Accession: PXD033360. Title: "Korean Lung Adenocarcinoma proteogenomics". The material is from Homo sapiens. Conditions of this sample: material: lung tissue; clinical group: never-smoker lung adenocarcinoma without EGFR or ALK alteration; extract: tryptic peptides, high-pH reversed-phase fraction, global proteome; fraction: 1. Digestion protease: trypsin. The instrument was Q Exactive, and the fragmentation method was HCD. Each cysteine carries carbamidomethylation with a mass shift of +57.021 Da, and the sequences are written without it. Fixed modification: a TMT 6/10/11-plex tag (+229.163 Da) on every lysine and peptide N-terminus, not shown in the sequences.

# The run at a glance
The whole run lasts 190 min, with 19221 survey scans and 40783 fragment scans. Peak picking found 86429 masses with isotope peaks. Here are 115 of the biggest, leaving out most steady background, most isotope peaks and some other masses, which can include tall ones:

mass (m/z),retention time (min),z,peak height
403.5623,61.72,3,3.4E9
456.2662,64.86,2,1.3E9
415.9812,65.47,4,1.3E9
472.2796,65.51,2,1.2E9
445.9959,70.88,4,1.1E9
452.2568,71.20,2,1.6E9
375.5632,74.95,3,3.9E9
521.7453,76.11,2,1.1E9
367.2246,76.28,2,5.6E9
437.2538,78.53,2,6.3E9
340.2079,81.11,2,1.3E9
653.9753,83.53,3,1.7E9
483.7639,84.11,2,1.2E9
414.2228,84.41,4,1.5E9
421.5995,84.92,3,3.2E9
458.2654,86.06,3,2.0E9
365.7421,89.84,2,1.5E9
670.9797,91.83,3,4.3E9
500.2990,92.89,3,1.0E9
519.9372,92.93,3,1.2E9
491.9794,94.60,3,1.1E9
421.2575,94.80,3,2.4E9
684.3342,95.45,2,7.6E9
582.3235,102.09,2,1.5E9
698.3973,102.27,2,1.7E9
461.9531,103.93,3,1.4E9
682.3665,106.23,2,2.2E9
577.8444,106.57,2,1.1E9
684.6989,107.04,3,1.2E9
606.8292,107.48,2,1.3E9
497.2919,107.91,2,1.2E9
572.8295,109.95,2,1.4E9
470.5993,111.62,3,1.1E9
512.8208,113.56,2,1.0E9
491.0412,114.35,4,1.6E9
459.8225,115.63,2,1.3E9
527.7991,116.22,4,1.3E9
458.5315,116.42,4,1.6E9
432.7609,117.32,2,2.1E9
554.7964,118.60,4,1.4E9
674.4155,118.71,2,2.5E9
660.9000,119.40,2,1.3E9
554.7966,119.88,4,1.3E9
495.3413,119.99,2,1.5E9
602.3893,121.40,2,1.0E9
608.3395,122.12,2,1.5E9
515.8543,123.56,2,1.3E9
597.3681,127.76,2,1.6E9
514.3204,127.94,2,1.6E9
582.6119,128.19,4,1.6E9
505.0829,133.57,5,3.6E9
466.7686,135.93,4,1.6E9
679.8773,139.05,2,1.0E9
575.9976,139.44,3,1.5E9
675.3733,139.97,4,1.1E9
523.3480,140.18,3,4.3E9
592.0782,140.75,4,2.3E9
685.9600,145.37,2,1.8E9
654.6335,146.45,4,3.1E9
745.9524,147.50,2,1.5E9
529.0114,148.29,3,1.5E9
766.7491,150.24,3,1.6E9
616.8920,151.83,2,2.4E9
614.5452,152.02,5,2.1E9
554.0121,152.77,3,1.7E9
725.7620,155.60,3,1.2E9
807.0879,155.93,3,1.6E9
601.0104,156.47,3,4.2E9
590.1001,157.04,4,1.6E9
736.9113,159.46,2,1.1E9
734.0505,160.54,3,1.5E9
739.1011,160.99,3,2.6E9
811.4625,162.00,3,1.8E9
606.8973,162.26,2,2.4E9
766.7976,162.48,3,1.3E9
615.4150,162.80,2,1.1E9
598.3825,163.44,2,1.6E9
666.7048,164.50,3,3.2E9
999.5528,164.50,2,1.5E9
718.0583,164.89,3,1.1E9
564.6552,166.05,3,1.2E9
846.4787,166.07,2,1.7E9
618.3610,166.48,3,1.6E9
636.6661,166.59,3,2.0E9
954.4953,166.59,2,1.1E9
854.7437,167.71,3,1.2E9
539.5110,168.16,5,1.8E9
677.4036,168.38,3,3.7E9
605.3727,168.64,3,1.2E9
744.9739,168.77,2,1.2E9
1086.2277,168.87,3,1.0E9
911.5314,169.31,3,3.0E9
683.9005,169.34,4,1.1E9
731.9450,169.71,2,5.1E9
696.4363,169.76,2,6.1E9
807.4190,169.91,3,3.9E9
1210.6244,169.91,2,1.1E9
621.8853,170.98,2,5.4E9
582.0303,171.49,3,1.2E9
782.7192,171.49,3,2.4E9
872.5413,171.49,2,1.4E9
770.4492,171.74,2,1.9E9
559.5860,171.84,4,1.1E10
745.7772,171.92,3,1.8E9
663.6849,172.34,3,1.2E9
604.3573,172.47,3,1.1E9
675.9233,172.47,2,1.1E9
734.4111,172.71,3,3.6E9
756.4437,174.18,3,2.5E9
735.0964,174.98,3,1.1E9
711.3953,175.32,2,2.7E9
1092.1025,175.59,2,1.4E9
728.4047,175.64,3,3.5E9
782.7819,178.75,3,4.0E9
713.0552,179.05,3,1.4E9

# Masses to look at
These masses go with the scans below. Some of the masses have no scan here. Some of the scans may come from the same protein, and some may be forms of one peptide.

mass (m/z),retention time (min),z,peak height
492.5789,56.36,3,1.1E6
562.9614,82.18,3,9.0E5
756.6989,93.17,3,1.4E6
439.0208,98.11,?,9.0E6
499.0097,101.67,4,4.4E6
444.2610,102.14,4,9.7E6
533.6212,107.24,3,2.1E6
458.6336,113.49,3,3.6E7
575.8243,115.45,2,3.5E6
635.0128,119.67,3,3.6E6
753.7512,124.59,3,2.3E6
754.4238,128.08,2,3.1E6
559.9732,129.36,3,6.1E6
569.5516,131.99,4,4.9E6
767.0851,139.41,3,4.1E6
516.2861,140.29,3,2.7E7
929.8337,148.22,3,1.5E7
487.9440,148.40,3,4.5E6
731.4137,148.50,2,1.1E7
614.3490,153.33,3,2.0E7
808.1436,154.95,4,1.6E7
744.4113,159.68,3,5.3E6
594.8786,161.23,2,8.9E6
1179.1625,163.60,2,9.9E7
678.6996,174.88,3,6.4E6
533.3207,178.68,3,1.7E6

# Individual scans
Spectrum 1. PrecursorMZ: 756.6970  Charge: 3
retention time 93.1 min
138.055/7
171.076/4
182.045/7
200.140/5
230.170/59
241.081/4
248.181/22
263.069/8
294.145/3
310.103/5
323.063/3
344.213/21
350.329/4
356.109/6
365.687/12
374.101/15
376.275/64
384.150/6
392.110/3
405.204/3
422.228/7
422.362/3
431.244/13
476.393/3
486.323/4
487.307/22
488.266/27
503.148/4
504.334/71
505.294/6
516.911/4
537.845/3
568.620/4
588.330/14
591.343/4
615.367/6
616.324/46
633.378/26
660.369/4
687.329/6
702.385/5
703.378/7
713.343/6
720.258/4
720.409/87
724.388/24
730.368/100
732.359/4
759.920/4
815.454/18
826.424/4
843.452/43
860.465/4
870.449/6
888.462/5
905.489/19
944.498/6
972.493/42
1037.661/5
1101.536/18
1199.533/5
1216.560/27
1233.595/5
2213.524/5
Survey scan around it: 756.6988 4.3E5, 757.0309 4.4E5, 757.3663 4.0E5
Likeliest peptide: NSGQNLEEDM(+15.99)GQSEQK
Probability correct: 0.99
Peaks accounted for:
* 230.170 = intact tag
* 263.069 = int. DM(+15.99)
* 344.213 = b1+
* 374.101 = int. EDM(+15.99)-H2O
* 376.275 = y1+
* 392.110 = int. EDM(+15.99)
* 431.244 = b2+
* 486.323 = y2-H2O+
* 487.307 = y2-NH3+
* 488.266 = b3+
* 504.334 = y2+
* 588.330 = a4+
* 615.367 = y3-H2O+
* 616.324 = b4+
* 633.378 = y3+
* 703.378 = y4-NH3+
* 713.343 = b5-NH3+
* 720.409 = y4+
* 730.368 = b5+
* 815.454 = a6+
* 826.424 = b6-NH3+
* 843.452 = b6+
* 888.462 = y6-NH3+
* 905.489 = y6+
* 944.498 = a7+
* 972.493 = b7+
* 1101.536 = b8+
* 1199.533 = b9-NH3+
* 1216.560 = b9+

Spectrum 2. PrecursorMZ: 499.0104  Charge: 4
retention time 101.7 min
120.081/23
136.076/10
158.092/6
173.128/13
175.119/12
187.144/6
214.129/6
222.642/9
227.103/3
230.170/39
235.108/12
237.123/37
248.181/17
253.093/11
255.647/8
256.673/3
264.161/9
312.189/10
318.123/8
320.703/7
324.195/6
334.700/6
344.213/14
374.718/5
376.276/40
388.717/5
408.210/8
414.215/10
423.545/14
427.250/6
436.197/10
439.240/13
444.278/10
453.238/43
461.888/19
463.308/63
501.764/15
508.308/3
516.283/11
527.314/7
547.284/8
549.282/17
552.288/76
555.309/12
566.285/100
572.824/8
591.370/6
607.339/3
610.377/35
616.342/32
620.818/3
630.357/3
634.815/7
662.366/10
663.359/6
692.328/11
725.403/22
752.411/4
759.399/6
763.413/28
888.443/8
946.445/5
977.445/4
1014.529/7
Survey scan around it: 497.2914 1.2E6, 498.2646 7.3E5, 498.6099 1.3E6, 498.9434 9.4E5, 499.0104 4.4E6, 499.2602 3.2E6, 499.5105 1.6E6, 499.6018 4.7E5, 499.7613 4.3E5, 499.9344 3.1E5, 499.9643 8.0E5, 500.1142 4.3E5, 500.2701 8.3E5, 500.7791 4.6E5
Likeliest peptide: NFREEPEHDFSK
Probability correct: 0.99
Peaks accounted for:
* 120.081 = F immonium
* 227.103 = int. EP
* 230.170 = intact tag
* 235.108 = int. FS
* 253.093 = int. HD
* 324.195 = b3++
* 344.213 = b1+
* 376.276 = y1+
* 388.717 = b4++
* 423.545 = b8+++
* 453.238 = b5++
* 461.888 = b9+++
* 463.308 = y2+
* 501.764 = b6++
* 566.285 = b7++
* 610.377 = y3+
* 630.357 = b3-NH3+
* 634.815 = b8++
* 692.328 = b9++
* 725.403 = y4+
* 759.399 = b4-NH3+
* 888.443 = b5-NH3+

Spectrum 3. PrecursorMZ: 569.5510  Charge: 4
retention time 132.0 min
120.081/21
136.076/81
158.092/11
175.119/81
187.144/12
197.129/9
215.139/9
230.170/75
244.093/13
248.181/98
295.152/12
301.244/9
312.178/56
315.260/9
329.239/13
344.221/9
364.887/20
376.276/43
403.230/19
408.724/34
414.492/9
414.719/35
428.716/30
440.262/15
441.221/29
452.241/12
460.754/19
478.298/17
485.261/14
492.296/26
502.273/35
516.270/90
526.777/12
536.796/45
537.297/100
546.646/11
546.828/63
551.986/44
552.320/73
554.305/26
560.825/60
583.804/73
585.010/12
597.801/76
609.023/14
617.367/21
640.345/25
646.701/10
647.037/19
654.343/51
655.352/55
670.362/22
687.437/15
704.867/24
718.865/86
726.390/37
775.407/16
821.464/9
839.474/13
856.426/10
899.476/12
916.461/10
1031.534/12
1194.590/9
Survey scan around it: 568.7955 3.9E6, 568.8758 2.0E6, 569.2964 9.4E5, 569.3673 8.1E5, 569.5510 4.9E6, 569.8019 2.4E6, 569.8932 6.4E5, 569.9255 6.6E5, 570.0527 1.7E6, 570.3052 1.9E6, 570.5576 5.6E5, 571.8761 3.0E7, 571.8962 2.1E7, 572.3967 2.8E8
Likeliest peptide: VSREDSQYLELATLEHR
Probability correct: 0.99
Peaks accounted for:
* 136.076 = Y immonium
* 158.092 = y1-NH3+
* 175.119 = y1+
* 187.144 = int. TL-CO
* 197.129 = int. TL-H2O
* 215.139 = int. TL
* 230.170 = intact tag
* 295.152 = y2-NH3+
* 301.244 = a1+
* 312.178 = y2+
* 329.239 = b1+
* 408.724 = b5++
* 441.221 = y3+
* 452.241 = b6++
* 516.270 = b7++
* 554.305 = y4+
* 597.801 = b8++
* 654.343 = b9++
* 655.352 = y5+
* 718.865 = b10++
* 726.390 = y6+
* 775.407 = b11++
* 821.464 = y7-H2O+
* 839.474 = y7+
* 1031.534 = b7+
* 1194.590 = b8+

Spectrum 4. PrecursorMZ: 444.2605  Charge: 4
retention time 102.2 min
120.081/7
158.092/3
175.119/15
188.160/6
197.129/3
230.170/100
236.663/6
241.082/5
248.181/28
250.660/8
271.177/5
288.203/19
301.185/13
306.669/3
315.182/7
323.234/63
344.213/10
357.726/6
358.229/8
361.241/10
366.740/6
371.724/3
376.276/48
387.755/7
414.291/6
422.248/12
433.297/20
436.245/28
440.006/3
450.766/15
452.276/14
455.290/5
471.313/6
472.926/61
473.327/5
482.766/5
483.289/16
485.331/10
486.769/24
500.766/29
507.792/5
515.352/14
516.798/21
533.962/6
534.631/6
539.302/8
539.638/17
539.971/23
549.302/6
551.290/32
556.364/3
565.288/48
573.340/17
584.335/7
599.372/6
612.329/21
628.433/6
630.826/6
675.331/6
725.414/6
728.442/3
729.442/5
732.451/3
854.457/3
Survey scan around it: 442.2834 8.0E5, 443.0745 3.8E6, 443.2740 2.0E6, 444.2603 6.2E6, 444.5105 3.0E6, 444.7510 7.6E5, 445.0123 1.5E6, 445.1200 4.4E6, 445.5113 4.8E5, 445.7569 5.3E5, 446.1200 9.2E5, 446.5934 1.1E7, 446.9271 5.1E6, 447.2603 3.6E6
Likeliest peptide: NRELEEELRK
Probability correct: 0.99
Peaks accounted for:
* 230.170 = intact tag
* 250.660 = b2++
* 306.669 = b3-NH3++
* 315.182 = b3++
* 323.234 = y3++
* 344.213 = b1+
* 371.724 = b4++
* 376.276 = y1+
* 387.755 = y4++
* 436.245 = b5++
* 440.006 = p-NH3++++
* 452.276 = y5++
* 483.289 = b2-NH3+
* 500.766 = b6++
* 507.792 = y6-H2O++
* 515.352 = y2-NH3+
* 516.798 = y6++
* 565.288 = b7++
* 573.340 = y7++
* 612.329 = b3-NH3+
* 628.433 = y3-NH3+
* 725.414 = b4-NH3+
* 854.457 = b5-NH3+

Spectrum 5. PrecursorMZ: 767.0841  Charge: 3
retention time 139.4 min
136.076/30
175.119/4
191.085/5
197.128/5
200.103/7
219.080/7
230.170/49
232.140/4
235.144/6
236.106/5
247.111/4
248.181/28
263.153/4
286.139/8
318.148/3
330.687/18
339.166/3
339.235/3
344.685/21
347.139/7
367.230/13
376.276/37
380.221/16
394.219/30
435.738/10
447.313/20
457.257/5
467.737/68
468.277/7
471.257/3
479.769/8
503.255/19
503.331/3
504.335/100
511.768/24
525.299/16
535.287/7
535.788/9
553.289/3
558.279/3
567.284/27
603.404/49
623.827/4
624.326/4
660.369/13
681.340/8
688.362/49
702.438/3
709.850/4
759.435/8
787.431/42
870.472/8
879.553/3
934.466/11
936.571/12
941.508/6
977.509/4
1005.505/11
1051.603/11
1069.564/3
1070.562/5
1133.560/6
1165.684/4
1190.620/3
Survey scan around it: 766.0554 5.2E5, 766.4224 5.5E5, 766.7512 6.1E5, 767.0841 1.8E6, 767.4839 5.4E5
Likeliest peptide: HTGYVM(+15.99)AQIDGLYVGAK selected as M+2
Probability correct: 0.99
Peaks accounted for:
* 136.076 = Y immonium
* 191.085 = int. M(+15.99)A-CO
* 200.103 = int. AQ
* 219.080 = int. M(+15.99)A
* 230.170 = intact tag
* 247.111 = int. VM(+15.99)
* 263.153 = b3++
* 286.139 = int. IDG
* 318.148 = int. VM(+15.99)A
* 339.235 = a1+
* 344.685 = b4++
* 347.139 = int. M(+15.99)AQ
* 367.230 = b1+
* 376.276 = y1+
* 394.219 = b5++
* 447.313 = y2+
* 467.737 = b6++
* 468.277 = b2+
* 503.255 = b7++
* 504.335 = y3+
* 525.299 = b3+
* 558.279 = b8-H2O++
* 567.284 = b8++
* 603.404 = y4+
* 623.827 = b9++
* 624.326 = b9++ M+1
* 660.369 = a4+
* 681.340 = b10++
* 688.362 = b4+
* 709.850 = b11++
* 759.435 = a5+
* 787.431 = b5+
* 870.472 = b6-CH4SO+
* 879.553 = y6+
* 934.466 = b6+
* 936.571 = y7+
* 941.508 = b7-CH4SO+
* 977.509 = a7+
* 1005.505 = b7+
* 1051.603 = y8+
* 1069.564 = b8-CH4SO+
* 1070.562 = b8-CH4SO+ M+1
* 1133.560 = b8+

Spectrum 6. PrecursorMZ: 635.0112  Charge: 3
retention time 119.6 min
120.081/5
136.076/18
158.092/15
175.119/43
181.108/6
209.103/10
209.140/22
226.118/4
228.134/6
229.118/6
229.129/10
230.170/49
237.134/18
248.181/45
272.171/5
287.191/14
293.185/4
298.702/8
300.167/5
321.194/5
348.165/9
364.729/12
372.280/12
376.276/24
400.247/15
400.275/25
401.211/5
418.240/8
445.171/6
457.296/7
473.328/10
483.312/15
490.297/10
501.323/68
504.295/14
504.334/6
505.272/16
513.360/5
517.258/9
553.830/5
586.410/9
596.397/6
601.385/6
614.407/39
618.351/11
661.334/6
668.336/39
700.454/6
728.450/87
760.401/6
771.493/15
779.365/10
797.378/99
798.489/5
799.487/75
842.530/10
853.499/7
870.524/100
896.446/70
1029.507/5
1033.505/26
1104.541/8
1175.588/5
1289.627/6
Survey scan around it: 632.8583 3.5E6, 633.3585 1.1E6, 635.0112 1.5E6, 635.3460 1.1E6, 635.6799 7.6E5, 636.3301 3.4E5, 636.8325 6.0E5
Likeliest peptide: GITINAAHVEYSTAAR
Probability correct: 0.99
Peaks accounted for:
* 136.076 = Y immonium
* 158.092 = y1-NH3+
* 175.119 = y1+
* 181.108 = int. AH-CO
* 209.103 = int. AH
* 209.140 = int. HV-CO
* 228.134 = int. IN
* 229.118 = int. VE
* 229.129 = y2-NH3+
* 230.170 = intact tag
* 237.134 = int. HV
* 287.191 = b1+
* 300.167 = y3-NH3+
* 372.280 = a2+
* 400.275 = b2+
* 401.211 = y4-NH3+
* 418.240 = y4+
* 473.328 = a3+
* 483.312 = b3-H2O+
* 501.323 = b3+
* 504.295 = b8++
* 505.272 = y5+
* 517.258 = y9++
* 553.830 = b9++
* 586.410 = a4+
* 596.397 = b4-H2O+
* 614.407 = b4+
* 618.351 = b10++
* 668.336 = y6+
* 700.454 = a5+
* 728.450 = b5+
* 771.493 = a6+
* 779.365 = y7-H2O+
* 797.378 = y7+
* 799.487 = b6+
* 842.530 = a7+
* 853.499 = b7-NH3+
* 870.524 = b7+
* 896.446 = y8+
* 1033.505 = y9+
* 1104.541 = y10+
* 1175.588 = y11+
* 1289.627 = y12+

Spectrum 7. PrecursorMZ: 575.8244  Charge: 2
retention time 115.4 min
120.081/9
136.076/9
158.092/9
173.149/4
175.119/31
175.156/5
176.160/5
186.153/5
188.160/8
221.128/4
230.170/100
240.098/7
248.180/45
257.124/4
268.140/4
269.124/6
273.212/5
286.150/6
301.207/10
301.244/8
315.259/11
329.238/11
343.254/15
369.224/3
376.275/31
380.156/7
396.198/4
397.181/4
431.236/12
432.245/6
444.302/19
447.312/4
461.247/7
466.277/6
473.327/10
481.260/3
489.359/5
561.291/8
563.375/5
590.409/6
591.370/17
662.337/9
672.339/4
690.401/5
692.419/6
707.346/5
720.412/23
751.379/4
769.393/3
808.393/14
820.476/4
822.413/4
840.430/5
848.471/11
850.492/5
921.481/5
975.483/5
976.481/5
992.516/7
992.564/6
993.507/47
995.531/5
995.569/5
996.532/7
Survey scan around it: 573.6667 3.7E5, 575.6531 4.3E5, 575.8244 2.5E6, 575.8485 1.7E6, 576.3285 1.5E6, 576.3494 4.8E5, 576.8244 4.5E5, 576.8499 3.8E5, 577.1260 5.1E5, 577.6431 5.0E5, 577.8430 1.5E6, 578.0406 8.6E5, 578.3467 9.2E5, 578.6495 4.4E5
Likeliest peptide: LTFEQQR
Probability correct: 0.99
Peaks accounted for:
* 120.081 = F immonium
* 158.092 = y1-NH3+
* 175.119 = y1+
* 230.170 = intact tag
* 286.150 = y2-NH3+
* 315.259 = a1+
* 343.254 = b1+
* 431.236 = y3+
* 444.302 = b2+
* 563.375 = a3+
* 591.370 = b3+
* 692.419 = a4+
* 707.346 = y5+
* 720.412 = b4+
* 808.393 = y6+
* 820.476 = a5+
* 848.471 = b5+

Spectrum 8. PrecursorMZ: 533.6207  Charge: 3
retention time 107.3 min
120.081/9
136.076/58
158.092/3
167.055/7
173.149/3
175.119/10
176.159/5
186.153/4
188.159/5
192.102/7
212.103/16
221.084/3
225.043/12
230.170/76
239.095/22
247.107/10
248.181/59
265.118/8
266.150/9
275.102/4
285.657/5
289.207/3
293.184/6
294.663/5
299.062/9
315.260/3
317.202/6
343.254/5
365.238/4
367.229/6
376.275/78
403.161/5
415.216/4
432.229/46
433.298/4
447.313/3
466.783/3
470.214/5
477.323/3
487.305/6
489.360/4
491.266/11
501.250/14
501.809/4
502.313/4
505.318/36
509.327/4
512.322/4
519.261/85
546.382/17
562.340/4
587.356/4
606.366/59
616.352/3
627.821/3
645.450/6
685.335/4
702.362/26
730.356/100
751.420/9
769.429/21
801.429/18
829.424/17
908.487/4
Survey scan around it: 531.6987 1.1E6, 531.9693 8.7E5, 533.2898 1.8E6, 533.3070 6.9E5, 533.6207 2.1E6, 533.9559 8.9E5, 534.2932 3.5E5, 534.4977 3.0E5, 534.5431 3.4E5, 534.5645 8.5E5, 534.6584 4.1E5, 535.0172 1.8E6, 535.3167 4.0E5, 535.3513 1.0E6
Likeliest peptide: SDSPNVYTEK selected as M+1
Probability correct: 0.99
Peaks accounted for:
* 136.076 = Y immonium
* 212.103 = int. PN
* 230.170 = intact tag
* 247.107 = int. YT-H2O
* 265.118 = int. YT
* 289.207 = a1+
* 317.202 = b1+
* 376.275 = y1+
* 432.229 = b2+
* 487.305 = y2-H2O+
* 491.266 = a3+
* 501.250 = b3-H2O+
* 505.318 = y2+
* 519.261 = b3+
* 606.366 = y3+
* 702.362 = a5+
* 730.356 = b5+
* 751.420 = y4-H2O+
* 769.429 = y4+
* 801.429 = a6+
* 829.424 = b6+

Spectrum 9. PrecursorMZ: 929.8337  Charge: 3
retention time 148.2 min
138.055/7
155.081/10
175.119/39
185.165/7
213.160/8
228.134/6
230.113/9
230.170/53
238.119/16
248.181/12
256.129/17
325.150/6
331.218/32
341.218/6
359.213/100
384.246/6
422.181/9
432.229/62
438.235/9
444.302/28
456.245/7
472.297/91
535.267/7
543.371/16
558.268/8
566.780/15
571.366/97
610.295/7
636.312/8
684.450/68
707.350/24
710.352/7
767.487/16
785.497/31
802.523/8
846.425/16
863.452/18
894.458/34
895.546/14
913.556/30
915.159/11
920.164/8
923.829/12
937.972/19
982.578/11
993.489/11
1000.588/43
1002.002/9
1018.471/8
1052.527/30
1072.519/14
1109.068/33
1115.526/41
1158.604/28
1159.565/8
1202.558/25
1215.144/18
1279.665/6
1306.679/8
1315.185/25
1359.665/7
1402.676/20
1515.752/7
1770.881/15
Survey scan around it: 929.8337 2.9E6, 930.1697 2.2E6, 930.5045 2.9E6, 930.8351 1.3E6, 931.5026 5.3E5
Likeliest peptide: none found

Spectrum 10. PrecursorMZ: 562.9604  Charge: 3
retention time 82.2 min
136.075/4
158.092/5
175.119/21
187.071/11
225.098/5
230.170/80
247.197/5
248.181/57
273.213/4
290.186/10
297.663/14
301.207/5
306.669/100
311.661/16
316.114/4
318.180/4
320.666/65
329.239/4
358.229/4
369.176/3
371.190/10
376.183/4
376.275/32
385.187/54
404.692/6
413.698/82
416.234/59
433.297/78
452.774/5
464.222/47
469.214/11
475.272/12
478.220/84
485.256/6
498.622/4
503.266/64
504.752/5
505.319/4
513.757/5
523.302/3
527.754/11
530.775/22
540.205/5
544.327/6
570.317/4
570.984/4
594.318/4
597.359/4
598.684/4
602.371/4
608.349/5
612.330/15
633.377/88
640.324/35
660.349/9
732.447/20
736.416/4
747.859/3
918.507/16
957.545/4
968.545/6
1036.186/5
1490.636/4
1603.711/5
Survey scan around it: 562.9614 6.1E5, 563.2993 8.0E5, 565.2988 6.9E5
Likeliest peptide: ADSHEGEVAEGK
Probability correct: 0.99
Peaks accounted for:
* 187.071 = int. EG
* 225.098 = int. SH
* 230.170 = intact tag
* 273.213 = a1+
* 301.207 = b1+
* 311.661 = b4-H2O++
* 316.114 = int. EGE
* 320.666 = b4++
* 376.183 = b5-H2O++
* 376.275 = y1+
* 385.187 = b5++
* 404.692 = b6-H2O++
* 413.698 = b6++
* 416.234 = b2+
* 433.297 = y2+
* 469.214 = b7-H2O++
* 475.272 = a3+
* 478.220 = b7++
* 485.256 = b3-H2O+
* 503.266 = b3+
* 527.754 = b8++
* 544.327 = y3-H2O+
* 612.330 = a4+
* 633.377 = y4+
* 640.324 = b4+
* 732.447 = y5+
* 918.507 = y7+

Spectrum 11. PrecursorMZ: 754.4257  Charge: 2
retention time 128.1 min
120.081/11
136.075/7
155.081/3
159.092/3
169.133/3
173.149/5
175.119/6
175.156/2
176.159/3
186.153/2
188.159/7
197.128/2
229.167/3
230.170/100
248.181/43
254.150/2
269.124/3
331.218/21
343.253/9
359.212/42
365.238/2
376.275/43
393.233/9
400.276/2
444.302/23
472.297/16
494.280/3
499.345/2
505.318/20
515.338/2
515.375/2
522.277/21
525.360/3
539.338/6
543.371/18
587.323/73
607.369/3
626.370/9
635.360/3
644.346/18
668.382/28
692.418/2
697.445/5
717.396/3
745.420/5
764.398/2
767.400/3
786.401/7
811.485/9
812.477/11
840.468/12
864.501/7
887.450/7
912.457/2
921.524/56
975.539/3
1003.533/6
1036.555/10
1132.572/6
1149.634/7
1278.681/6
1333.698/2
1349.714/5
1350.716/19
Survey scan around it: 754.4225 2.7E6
Likeliest peptide: ELDGPVYEK
Probability correct: 0.99
Peaks accounted for:
* 136.075 = Y immonium
* 155.081 = int. GP
* 169.133 = int. PV-CO
* 197.128 = int. PV
* 230.170 = intact tag
* 254.150 = int. GPV
* 331.218 = a1+
* 359.212 = b1+
* 376.275 = y1+
* 444.302 = a2+
* 472.297 = b2+
* 505.318 = y2+
* 587.323 = b3+
* 644.346 = b4+
* 668.382 = y3+
* 745.420 = p-H2O++
* 812.477 = a6+
* 840.468 = b6+
* 864.501 = y5+
* 921.524 = y6+
* 975.539 = a7+
* 1003.533 = b7+
* 1036.555 = y7+
* 1132.572 = b8+
* 1149.634 = y8+

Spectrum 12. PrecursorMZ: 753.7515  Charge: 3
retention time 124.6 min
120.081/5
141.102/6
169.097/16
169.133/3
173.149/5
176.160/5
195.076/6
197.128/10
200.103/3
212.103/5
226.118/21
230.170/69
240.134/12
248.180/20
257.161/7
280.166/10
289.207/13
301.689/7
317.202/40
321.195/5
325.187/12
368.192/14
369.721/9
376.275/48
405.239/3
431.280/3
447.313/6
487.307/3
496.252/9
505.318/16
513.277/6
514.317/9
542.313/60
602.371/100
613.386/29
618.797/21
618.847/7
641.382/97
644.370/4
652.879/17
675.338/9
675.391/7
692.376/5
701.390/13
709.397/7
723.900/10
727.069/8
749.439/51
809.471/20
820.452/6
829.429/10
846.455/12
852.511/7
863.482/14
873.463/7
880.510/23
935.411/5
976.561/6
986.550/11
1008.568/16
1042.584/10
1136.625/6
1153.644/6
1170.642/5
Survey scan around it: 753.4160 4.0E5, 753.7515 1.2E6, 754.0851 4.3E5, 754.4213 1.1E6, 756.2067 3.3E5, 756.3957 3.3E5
Likeliest peptide: SPQVPAAQQM(+15.99)LNFPEK
Probability correct: 0.90
Peaks accounted for:
* 120.081 = F immonium
* 141.102 = int. PA-CO
* 169.097 = int. PA
* 169.133 = int. VP-CO
* 197.128 = int. VP
* 200.103 = int. AQ
* 226.118 = int. PQ
* 230.170 = intact tag
* 240.134 = int. PAA
* 289.207 = a1+
* 301.689 = y3++
* 317.202 = b1+
* 325.187 = int. PQV
* 368.192 = int. PAAQ
* 376.275 = y1+
* 487.307 = y2-H2O+
* 496.252 = int. PAAQQ
* 505.318 = y2+
* 514.317 = a3+
* 542.313 = b3+
* 602.371 = y3+
* 613.386 = a4+
* 641.382 = b4+
* 749.439 = y4+
* 809.471 = b6+
* 846.455 = y5-NH3+
* 852.511 = a7+
* 863.482 = y5+
* 880.510 = b7+
* 976.561 = y6+
* 1008.568 = b8+
* 1136.625 = b9+

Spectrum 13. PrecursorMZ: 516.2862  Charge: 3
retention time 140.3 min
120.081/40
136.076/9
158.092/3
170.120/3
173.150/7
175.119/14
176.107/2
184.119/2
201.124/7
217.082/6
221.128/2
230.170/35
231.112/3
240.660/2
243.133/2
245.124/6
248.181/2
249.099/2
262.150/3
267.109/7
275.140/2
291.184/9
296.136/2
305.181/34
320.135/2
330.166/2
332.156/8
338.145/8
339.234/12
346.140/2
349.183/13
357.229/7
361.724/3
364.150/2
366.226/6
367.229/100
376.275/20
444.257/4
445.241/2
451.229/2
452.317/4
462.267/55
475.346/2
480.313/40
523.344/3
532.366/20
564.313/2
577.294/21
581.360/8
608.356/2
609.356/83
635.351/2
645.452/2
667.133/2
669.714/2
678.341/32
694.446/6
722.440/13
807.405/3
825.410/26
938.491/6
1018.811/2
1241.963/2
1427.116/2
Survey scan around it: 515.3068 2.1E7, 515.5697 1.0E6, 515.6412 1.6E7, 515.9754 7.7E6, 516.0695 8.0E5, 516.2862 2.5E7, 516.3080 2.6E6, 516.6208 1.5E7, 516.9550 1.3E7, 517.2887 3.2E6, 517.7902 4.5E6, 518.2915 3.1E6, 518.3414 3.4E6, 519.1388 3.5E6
Likeliest peptide: HIEIFTDLSSR
Probability correct: 0.99
Peaks accounted for:
* 120.081 = F immonium
* 158.092 = y1-NH3+
* 175.119 = y1+
* 184.119 = b1++
* 201.124 = int. LS
* 217.082 = int. TD
* 230.170 = intact tag
* 240.660 = b2++
* 243.133 = int. IE
* 245.124 = y2-NH3+
* 262.150 = y2+
* 305.181 = b3++
* 330.166 = int. TDL
* 332.156 = y3-NH3+
* 339.234 = a1+
* 346.140 = int. FTD-H2O
* 349.183 = y3+
* 361.724 = b4++
* 364.150 = int. FTD
* 367.229 = b1+
* 444.257 = y4-H2O+
* 445.241 = y4-NH3+
* 452.317 = a2+
* 462.267 = y4+
* 480.313 = b2+
* 577.294 = y5+
* 581.360 = a3+
* 609.356 = b3+
* 678.341 = y6+
* 694.446 = a4+
* 722.440 = b4+
* 807.405 = y7-H2O+
* 825.410 = y7+
* 938.491 = y8+

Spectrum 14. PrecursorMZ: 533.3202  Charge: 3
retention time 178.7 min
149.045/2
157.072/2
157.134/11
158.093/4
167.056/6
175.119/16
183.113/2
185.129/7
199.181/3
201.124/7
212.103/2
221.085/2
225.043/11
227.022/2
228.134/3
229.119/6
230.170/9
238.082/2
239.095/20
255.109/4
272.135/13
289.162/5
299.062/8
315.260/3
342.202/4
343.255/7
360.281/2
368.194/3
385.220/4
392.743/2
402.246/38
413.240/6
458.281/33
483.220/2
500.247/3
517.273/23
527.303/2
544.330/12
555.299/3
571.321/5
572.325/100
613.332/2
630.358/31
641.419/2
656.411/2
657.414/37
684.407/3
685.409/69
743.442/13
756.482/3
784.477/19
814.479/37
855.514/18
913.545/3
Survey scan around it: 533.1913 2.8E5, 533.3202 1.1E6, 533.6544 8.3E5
Likeliest peptide: LDNLVAILDINR
Probability correct: 0.99
Peaks accounted for:
* 157.134 = int. AI-CO
* 158.093 = y1-NH3+
* 175.119 = y1+
* 185.129 = int. AI
* 201.124 = int. LD-CO
* 228.134 = int. NL
* 229.119 = int. LD
* 230.170 = intact tag
* 272.135 = y2-NH3+
* 289.162 = y2+
* 315.260 = a1+
* 342.202 = int. ILD
* 343.255 = b1+
* 385.220 = y3-NH3+
* 402.246 = y3+
* 413.240 = int. AILD
* 458.281 = b2+
* 500.247 = y4-NH3+
* 517.273 = y4+
* 544.330 = a3+
* 555.299 = b3-NH3+
* 572.325 = b3+
* 613.332 = y5-NH3+
* 630.358 = y5+
* 657.414 = a4+
* 685.409 = b4+
* 743.442 = y6+
* 756.482 = a5+
* 784.477 = b5+
* 814.479 = y7+
* 855.514 = b6+
* 913.545 = y8+

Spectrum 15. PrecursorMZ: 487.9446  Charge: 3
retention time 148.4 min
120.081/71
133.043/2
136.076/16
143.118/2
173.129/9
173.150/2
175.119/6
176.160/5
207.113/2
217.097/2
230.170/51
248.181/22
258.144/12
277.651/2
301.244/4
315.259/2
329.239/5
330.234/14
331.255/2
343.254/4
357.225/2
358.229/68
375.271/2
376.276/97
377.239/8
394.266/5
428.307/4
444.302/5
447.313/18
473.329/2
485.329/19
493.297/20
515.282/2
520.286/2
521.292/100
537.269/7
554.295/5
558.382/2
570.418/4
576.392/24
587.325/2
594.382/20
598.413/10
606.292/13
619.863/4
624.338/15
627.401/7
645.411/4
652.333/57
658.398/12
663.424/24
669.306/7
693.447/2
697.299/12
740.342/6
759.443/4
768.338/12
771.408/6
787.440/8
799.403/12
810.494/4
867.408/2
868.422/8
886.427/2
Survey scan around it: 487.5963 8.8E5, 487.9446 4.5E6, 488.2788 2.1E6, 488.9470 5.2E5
Likeliest peptide: QYMFSSLK
Probability correct: 0.99
Peaks accounted for:
* 120.081 = F immonium
* 136.076 = Y immonium
* 230.170 = intact tag
* 330.234 = a1+
* 358.229 = b1+
* 376.276 = y1+
* 493.297 = a2+
* 521.292 = b2+
* 558.382 = y3-H2O+
* 576.392 = y3+
* 624.338 = a3+
* 645.411 = y4-H2O+
* 652.333 = b3+
* 663.424 = y4+
* 771.408 = a4+
* 799.403 = b4+
* 810.494 = y5+
* 868.422 = b5-H2O+
* 886.427 = b5+

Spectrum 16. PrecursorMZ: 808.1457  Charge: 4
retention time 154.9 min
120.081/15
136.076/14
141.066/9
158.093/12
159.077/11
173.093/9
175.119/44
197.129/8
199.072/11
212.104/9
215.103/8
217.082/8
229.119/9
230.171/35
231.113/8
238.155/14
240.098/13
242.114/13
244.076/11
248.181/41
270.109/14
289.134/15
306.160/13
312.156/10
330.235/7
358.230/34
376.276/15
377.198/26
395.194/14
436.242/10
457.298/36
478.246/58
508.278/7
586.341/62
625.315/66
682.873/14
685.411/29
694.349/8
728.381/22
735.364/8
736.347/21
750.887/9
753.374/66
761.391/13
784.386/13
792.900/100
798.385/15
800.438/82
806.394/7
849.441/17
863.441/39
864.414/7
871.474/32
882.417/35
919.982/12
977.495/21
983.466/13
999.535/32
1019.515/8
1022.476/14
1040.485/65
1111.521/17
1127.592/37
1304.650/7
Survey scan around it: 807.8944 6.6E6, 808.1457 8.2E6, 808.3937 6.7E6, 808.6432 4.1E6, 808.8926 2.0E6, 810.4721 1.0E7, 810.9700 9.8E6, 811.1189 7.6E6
Likeliest peptide: QVEVDAQQCM(+15.99)LEILDTAGTEQFTAMR
Probability correct: 0.90
Peaks accounted for:
* 120.081 = F immonium
* 141.066 = int. GT-H2O
* 158.093 = y1-NH3+
* 159.077 = int. GT
* 173.093 = int. TA
* 175.119 = y1+
* 199.072 = int. DT-H2O
* 215.103 = int. VD
* 217.082 = int. DT
* 229.119 = int. VE
* 230.171 = intact tag
* 231.113 = y4-NH3++
* 289.134 = y2-NH3+
* 306.160 = y2+
* 330.235 = a1+
* 358.230 = b1+
* 377.198 = y3+
* 457.298 = b2+
* 478.246 = y4+
* 586.341 = b3+
* 625.315 = y5+
* 685.411 = b4+
* 735.364 = y6-H2O+
* 736.347 = y6-NH3+
* 753.374 = y6+
* 800.438 = b5+
* 864.414 = y7-H2O+
* 871.474 = b6+
* 882.417 = y7+
* 983.466 = y8+
* 999.535 = b7+
* 1022.476 = y9-H2O+
* 1040.485 = y9+
* 1111.521 = y10+
* 1127.592 = b8+

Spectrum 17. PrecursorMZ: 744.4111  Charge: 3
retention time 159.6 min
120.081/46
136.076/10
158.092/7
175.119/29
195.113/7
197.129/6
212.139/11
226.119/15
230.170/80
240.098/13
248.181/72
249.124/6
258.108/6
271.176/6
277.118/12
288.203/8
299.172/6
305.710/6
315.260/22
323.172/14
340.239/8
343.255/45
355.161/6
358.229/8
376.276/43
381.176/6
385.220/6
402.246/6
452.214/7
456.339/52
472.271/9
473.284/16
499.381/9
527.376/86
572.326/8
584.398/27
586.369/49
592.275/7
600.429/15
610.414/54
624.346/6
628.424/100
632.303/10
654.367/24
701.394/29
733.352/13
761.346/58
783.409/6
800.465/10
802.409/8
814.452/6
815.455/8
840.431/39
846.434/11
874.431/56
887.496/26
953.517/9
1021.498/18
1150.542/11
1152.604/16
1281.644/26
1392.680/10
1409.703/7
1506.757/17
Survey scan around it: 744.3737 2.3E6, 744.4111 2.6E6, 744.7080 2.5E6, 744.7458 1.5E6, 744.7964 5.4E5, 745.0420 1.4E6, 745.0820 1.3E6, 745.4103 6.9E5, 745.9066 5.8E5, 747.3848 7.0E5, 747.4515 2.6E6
Likeliest peptide: ILATPPQED(-18.01)APSVDIANIR
Probability correct: 0.85
Peaks accounted for:
* 158.092 = y1-NH3+
* 175.119 = y1+
* 195.113 = int. PP
* 226.119 = int. PQ
* 230.170 = intact tag
* 240.098 = int. QE-H2O
* 258.108 = int. QE
* 271.176 = y2-NH3+
* 288.203 = y2+
* 299.172 = int. IAN
* 315.260 = a1+
* 323.172 = int. PPQ
* 343.255 = b1+
* 355.161 = int. PQE
* 385.220 = y3-NH3+
* 402.246 = y3+
* 452.214 = int. PPQE
* 456.339 = b2+
* 473.284 = y4+
* 499.381 = a3+
* 527.376 = b3+
* 586.369 = y5+
* 600.429 = a4+
* 610.414 = b4-H2O+
* 628.424 = b4+
* 701.394 = y6+
* 800.465 = y7+
* 802.409 = y15++
* 887.496 = y8+
* 1152.604 = y11+
* 1281.644 = y12+
* 1392.680 = y13-NH3+
* 1409.703 = y13+
* 1506.757 = y14+

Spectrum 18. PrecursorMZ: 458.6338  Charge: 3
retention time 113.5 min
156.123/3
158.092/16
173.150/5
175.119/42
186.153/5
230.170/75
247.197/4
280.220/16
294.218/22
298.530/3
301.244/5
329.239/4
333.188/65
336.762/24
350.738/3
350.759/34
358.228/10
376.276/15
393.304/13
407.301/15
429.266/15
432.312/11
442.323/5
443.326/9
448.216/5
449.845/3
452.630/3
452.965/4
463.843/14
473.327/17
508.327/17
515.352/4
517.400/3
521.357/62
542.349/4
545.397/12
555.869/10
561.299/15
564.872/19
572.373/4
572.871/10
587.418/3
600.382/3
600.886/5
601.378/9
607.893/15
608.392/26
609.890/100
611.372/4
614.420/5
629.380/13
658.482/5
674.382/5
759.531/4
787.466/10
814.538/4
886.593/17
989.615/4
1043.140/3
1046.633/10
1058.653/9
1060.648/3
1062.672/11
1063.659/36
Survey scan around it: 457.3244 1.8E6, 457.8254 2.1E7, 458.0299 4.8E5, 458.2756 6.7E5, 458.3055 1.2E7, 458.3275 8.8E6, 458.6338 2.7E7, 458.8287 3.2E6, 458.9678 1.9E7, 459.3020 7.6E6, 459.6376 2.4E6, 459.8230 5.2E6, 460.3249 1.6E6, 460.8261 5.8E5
Likeliest peptide: KLILDSAR
Probability correct: 0.99
Peaks accounted for:
* 158.092 = y1-NH3+
* 175.119 = y1+
* 230.170 = intact tag
* 294.218 = b1++
* 333.188 = y3+
* 350.759 = b2++
* 407.301 = b3++
* 448.216 = y4+
* 452.630 = p-H2O+++
* 452.965 = p-H2O+++ M+1
* 463.843 = b4++
* 521.357 = b5++
* 555.869 = b6-H2O++
* 561.299 = y5+
* 564.872 = b6++
* 674.382 = y6+
* 787.466 = y7+

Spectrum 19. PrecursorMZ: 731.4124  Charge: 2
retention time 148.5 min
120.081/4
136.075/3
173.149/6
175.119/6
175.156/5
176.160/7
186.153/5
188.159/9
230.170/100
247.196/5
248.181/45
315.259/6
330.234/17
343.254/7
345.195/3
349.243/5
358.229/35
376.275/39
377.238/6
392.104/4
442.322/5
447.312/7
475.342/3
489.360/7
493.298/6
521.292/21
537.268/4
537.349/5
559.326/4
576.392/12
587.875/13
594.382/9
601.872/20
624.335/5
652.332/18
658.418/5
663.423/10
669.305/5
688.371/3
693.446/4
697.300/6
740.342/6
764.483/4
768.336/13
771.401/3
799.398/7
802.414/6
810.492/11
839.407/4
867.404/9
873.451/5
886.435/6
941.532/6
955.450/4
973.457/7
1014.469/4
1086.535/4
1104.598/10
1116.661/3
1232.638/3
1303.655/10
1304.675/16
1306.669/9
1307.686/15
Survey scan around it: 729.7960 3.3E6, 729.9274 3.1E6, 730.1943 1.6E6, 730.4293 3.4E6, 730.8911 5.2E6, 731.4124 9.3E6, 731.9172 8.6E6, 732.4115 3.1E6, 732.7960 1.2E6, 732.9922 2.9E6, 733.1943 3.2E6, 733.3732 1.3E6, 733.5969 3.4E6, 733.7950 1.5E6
Same neutral mass as scan 15, in a different charge state and at about the same time. Recurring here: that scan's b2+, b3+, b4+, b5+, y1+, y3+, y4+ and y5+.
Likeliest peptide: QYMFSSLK
Probability correct: 0.99
Peaks accounted for:
* 120.081 = F immonium
* 136.075 = Y immonium
* 230.170 = intact tag
* 330.234 = a1+
* 358.229 = b1+
* 376.275 = y1+
* 489.360 = y2+
* 493.298 = a2+
* 521.292 = b2+
* 576.392 = y3+
* 624.335 = a3+
* 652.332 = b3+
* 663.423 = y4+
* 771.401 = a4+
* 799.398 = b4+
* 810.492 = y5+
* 886.435 = b5+
* 941.532 = y6+
* 955.450 = b6-H2O+
* 973.457 = b6+
* 1104.598 = y7+
Probable co-eluting peptide: FCCAVFAK, 2+, precursor 730.89. Ions: y2+ 447.312, b2+ 537.268, y3+ 594.382, y4+ 693.446, b3+ 697.300, y5+ 764.483, b4+ 768.336, b5+ 867.404, b6+ 1014.469

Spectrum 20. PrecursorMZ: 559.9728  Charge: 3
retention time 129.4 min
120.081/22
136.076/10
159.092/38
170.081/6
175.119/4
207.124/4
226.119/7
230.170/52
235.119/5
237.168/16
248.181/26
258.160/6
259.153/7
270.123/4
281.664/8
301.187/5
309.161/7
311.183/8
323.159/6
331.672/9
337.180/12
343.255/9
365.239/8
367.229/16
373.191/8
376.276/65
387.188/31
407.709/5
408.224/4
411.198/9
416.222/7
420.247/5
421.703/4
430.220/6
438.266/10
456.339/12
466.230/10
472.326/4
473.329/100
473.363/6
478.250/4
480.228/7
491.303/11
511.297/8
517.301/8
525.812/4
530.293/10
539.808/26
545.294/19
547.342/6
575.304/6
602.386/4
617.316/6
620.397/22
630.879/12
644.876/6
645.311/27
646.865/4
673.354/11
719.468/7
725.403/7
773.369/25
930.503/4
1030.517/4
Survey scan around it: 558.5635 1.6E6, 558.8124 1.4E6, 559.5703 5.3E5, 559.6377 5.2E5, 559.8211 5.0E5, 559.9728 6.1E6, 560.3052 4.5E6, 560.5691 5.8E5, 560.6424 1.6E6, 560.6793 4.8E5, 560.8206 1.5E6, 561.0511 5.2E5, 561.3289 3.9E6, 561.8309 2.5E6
Likeliest peptide: not identified

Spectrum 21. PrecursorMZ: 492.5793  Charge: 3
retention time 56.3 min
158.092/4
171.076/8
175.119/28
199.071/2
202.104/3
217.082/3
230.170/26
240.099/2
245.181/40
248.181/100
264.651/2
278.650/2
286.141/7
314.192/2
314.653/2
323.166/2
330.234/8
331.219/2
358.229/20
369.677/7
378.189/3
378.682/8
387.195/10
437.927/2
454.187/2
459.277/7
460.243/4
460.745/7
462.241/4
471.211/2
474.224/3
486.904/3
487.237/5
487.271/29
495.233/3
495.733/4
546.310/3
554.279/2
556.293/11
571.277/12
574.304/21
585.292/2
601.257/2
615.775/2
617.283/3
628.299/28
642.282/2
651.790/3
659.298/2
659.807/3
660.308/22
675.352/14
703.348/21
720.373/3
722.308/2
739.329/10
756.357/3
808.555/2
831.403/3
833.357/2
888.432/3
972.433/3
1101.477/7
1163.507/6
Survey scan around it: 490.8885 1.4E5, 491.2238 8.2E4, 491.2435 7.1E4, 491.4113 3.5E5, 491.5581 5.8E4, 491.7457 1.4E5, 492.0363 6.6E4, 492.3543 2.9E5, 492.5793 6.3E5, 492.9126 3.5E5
Likeliest peptide: QESEQGPCRR
Probability correct: 0.99
Peaks accounted for:
* 158.092 = y1-NH3+
* 175.119 = y1+
* 199.071 = int. ES-H2O
* 217.082 = int. ES
* 230.170 = intact tag
* 286.141 = y4-NH3++
* 314.192 = y2-NH3+
* 314.653 = y5-NH3++
* 323.166 = y5++
* 330.234 = a1+
* 331.219 = y2+
* 358.229 = b1+
* 378.682 = y6-NH3++
* 387.195 = y6++
* 459.277 = a2+
* 471.211 = int. GPCR
* 474.224 = y3-NH3+
* 486.904 = p-NH3+++
* 487.271 = b2+
* 495.233 = y8++
* 495.733 = y8++ M+1
* 546.310 = a3+
* 556.293 = b3-H2O+
* 571.277 = y4-NH3+
* 574.304 = b3+
* 628.299 = y5-NH3+
* 675.352 = a4+
* 703.348 = b4+
* 756.357 = y6-NH3+
* 831.403 = b5+
* 888.432 = b6+
* 972.433 = y8-NH3+
* 1101.477 = y9-NH3+

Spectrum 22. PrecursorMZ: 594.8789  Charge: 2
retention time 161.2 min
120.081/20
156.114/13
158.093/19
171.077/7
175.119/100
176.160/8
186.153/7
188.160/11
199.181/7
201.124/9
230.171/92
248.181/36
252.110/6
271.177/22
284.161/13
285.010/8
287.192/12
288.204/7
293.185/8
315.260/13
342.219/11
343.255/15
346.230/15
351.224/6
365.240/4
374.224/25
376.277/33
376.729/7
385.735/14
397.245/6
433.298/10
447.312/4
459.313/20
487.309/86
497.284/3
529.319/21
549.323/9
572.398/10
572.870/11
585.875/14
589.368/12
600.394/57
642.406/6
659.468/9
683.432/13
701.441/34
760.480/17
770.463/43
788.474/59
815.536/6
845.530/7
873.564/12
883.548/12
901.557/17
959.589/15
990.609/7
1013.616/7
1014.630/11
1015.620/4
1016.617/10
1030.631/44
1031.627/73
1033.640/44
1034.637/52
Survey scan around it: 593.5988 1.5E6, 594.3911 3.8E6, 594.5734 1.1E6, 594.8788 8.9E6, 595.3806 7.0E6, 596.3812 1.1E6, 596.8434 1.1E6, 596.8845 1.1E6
Likeliest peptide: GSLITSLLR
Probability correct: 0.99
Peaks accounted for:
* 158.093 = y1-NH3+
* 175.119 = y1+
* 201.124 = int. SL
* 230.171 = intact tag
* 271.177 = y2-NH3+
* 287.192 = b1+
* 288.204 = y2+
* 346.230 = a2+
* 374.224 = b2+
* 459.313 = a3+
* 487.309 = b3+
* 572.398 = a4+
* 585.875 = p-H2O++
* 589.368 = y5+
* 600.394 = b4+
* 683.432 = b5-H2O+
* 701.441 = b5+
* 760.480 = a6+
* 770.463 = b6-H2O+
* 788.474 = b6+
* 815.536 = y7+
* 873.564 = a7+
* 883.548 = b7-H2O+
* 901.557 = b7+

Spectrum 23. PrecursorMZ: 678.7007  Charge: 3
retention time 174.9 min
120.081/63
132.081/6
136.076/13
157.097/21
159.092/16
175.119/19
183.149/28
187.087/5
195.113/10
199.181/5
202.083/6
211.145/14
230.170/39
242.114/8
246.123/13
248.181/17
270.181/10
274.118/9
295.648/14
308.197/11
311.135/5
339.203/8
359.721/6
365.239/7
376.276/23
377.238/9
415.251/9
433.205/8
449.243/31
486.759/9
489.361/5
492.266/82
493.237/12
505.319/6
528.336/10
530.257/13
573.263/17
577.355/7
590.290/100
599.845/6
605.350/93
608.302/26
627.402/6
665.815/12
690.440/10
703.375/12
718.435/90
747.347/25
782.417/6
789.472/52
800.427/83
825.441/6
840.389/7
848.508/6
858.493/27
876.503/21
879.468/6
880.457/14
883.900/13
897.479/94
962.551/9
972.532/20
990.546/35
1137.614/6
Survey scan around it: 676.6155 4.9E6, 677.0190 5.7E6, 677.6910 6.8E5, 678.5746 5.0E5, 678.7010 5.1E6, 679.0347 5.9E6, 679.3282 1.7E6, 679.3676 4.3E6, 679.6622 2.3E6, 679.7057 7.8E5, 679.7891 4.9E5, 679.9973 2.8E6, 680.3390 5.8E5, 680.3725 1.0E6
Likeliest peptide: FDLLASNFPPLPGSSSR
Probability correct: 0.99
Peaks accounted for:
* 120.081 = F immonium
* 175.119 = y1+
* 183.149 = int. PL-CO
* 195.113 = int. PP
* 202.083 = int. SN
* 211.145 = int. PL
* 230.170 = intact tag
* 242.114 = int. PGS
* 295.648 = y6++
* 308.197 = int. PPL
* 377.238 = b1+
* 449.243 = y9++
* 492.266 = b2+
* 493.237 = y5+
* 573.263 = y6-NH3+
* 577.355 = a3+
* 590.290 = y6+
* 605.350 = b3+
* 690.440 = a4+
* 703.375 = y7+
* 718.435 = b4+
* 782.417 = y8-H2O+
* 789.472 = b5+
* 800.427 = y8+
* 848.508 = a6+
* 858.493 = b6-H2O+
* 876.503 = b6+
* 879.468 = y9-H2O+
* 880.457 = y9-NH3+
* 897.479 = y9+
* 962.551 = a7+
* 972.532 = b7-H2O+
* 990.546 = b7+
* 1137.614 = b8+

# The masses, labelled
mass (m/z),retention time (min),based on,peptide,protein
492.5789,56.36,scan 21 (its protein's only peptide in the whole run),QESEQGPCRR,IGFBP5 (rests on one peptide)
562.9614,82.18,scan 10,ADSHEGEVAEGK,DOK1
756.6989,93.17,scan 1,NSGQNLEEDM(+15.99)GQSEQK,GRPEL1
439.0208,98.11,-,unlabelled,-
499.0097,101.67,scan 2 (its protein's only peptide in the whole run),NFREEPEHDFSK,TACC1 (rests on one peptide)
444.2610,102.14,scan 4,NRELEEELRK,SPAG9
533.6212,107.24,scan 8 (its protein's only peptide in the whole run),SDSPNVYTEK selected as M+1,CCPG1 (rests on one peptide)
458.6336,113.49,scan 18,KLILDSAR,TKT
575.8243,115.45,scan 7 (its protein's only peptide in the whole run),LTFEQQR,CCPG1 (rests on one peptide)
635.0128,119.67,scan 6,GITINAAHVEYSTAAR,TUFM
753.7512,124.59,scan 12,SPQVPAAQQM(+15.99)LNFPEK,SMARCC1
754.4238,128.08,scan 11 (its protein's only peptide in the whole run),ELDGPVYEK,SRGAP1 (rests on one peptide)
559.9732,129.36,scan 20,unlabelled,-
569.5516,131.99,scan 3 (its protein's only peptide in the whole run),VSREDSQYLELATLEHR,CCDC51 (rests on one peptide)
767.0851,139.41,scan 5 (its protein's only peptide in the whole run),HTGYVM(+15.99)AQIDGLYVGAK selected as M+2,PLBD1 (rests on one peptide)
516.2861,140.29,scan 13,HIEIFTDLSSR,XRCC5
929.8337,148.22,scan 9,unlabelled,-
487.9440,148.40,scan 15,QYMFSSLK,XRCC5
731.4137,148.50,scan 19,QYMFSSLK,XRCC5
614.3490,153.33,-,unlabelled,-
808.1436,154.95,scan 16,QVEVDAQQCM(+15.99)LEILDTAGTEQFTAMR,RAP1B (or a close relative)
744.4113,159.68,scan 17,ILATPPQED(-18.01)APSVDIANIR,TKT
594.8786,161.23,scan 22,GSLITSLLR,TP53I3
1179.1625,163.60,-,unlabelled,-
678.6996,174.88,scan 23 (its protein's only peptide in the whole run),FDLLASNFPPLPGSSSR,LARP4 (rests on one peptide)
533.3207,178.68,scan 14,LDNLVAILDINR,TKT

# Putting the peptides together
- Scans 7 and 8: 2 peptides of Cell cycle progression protein 1 (CCPG1, Q9ULG6). These scans cover residues 412-421 and 438-444 of its 757 residues.
- Scans 13, 15 and 19: 2 peptides of X-ray repair cross-complementing protein 5 (XRCC5, P13010). These scans cover residues 131-141 and 432-439 of its 732 residues.
- Scans 14, 17 and 18: 3 peptides of Transketolase (TKT, P29401). These scans cover residues 175-186, 284-302 and 543-550 of its 623 residues.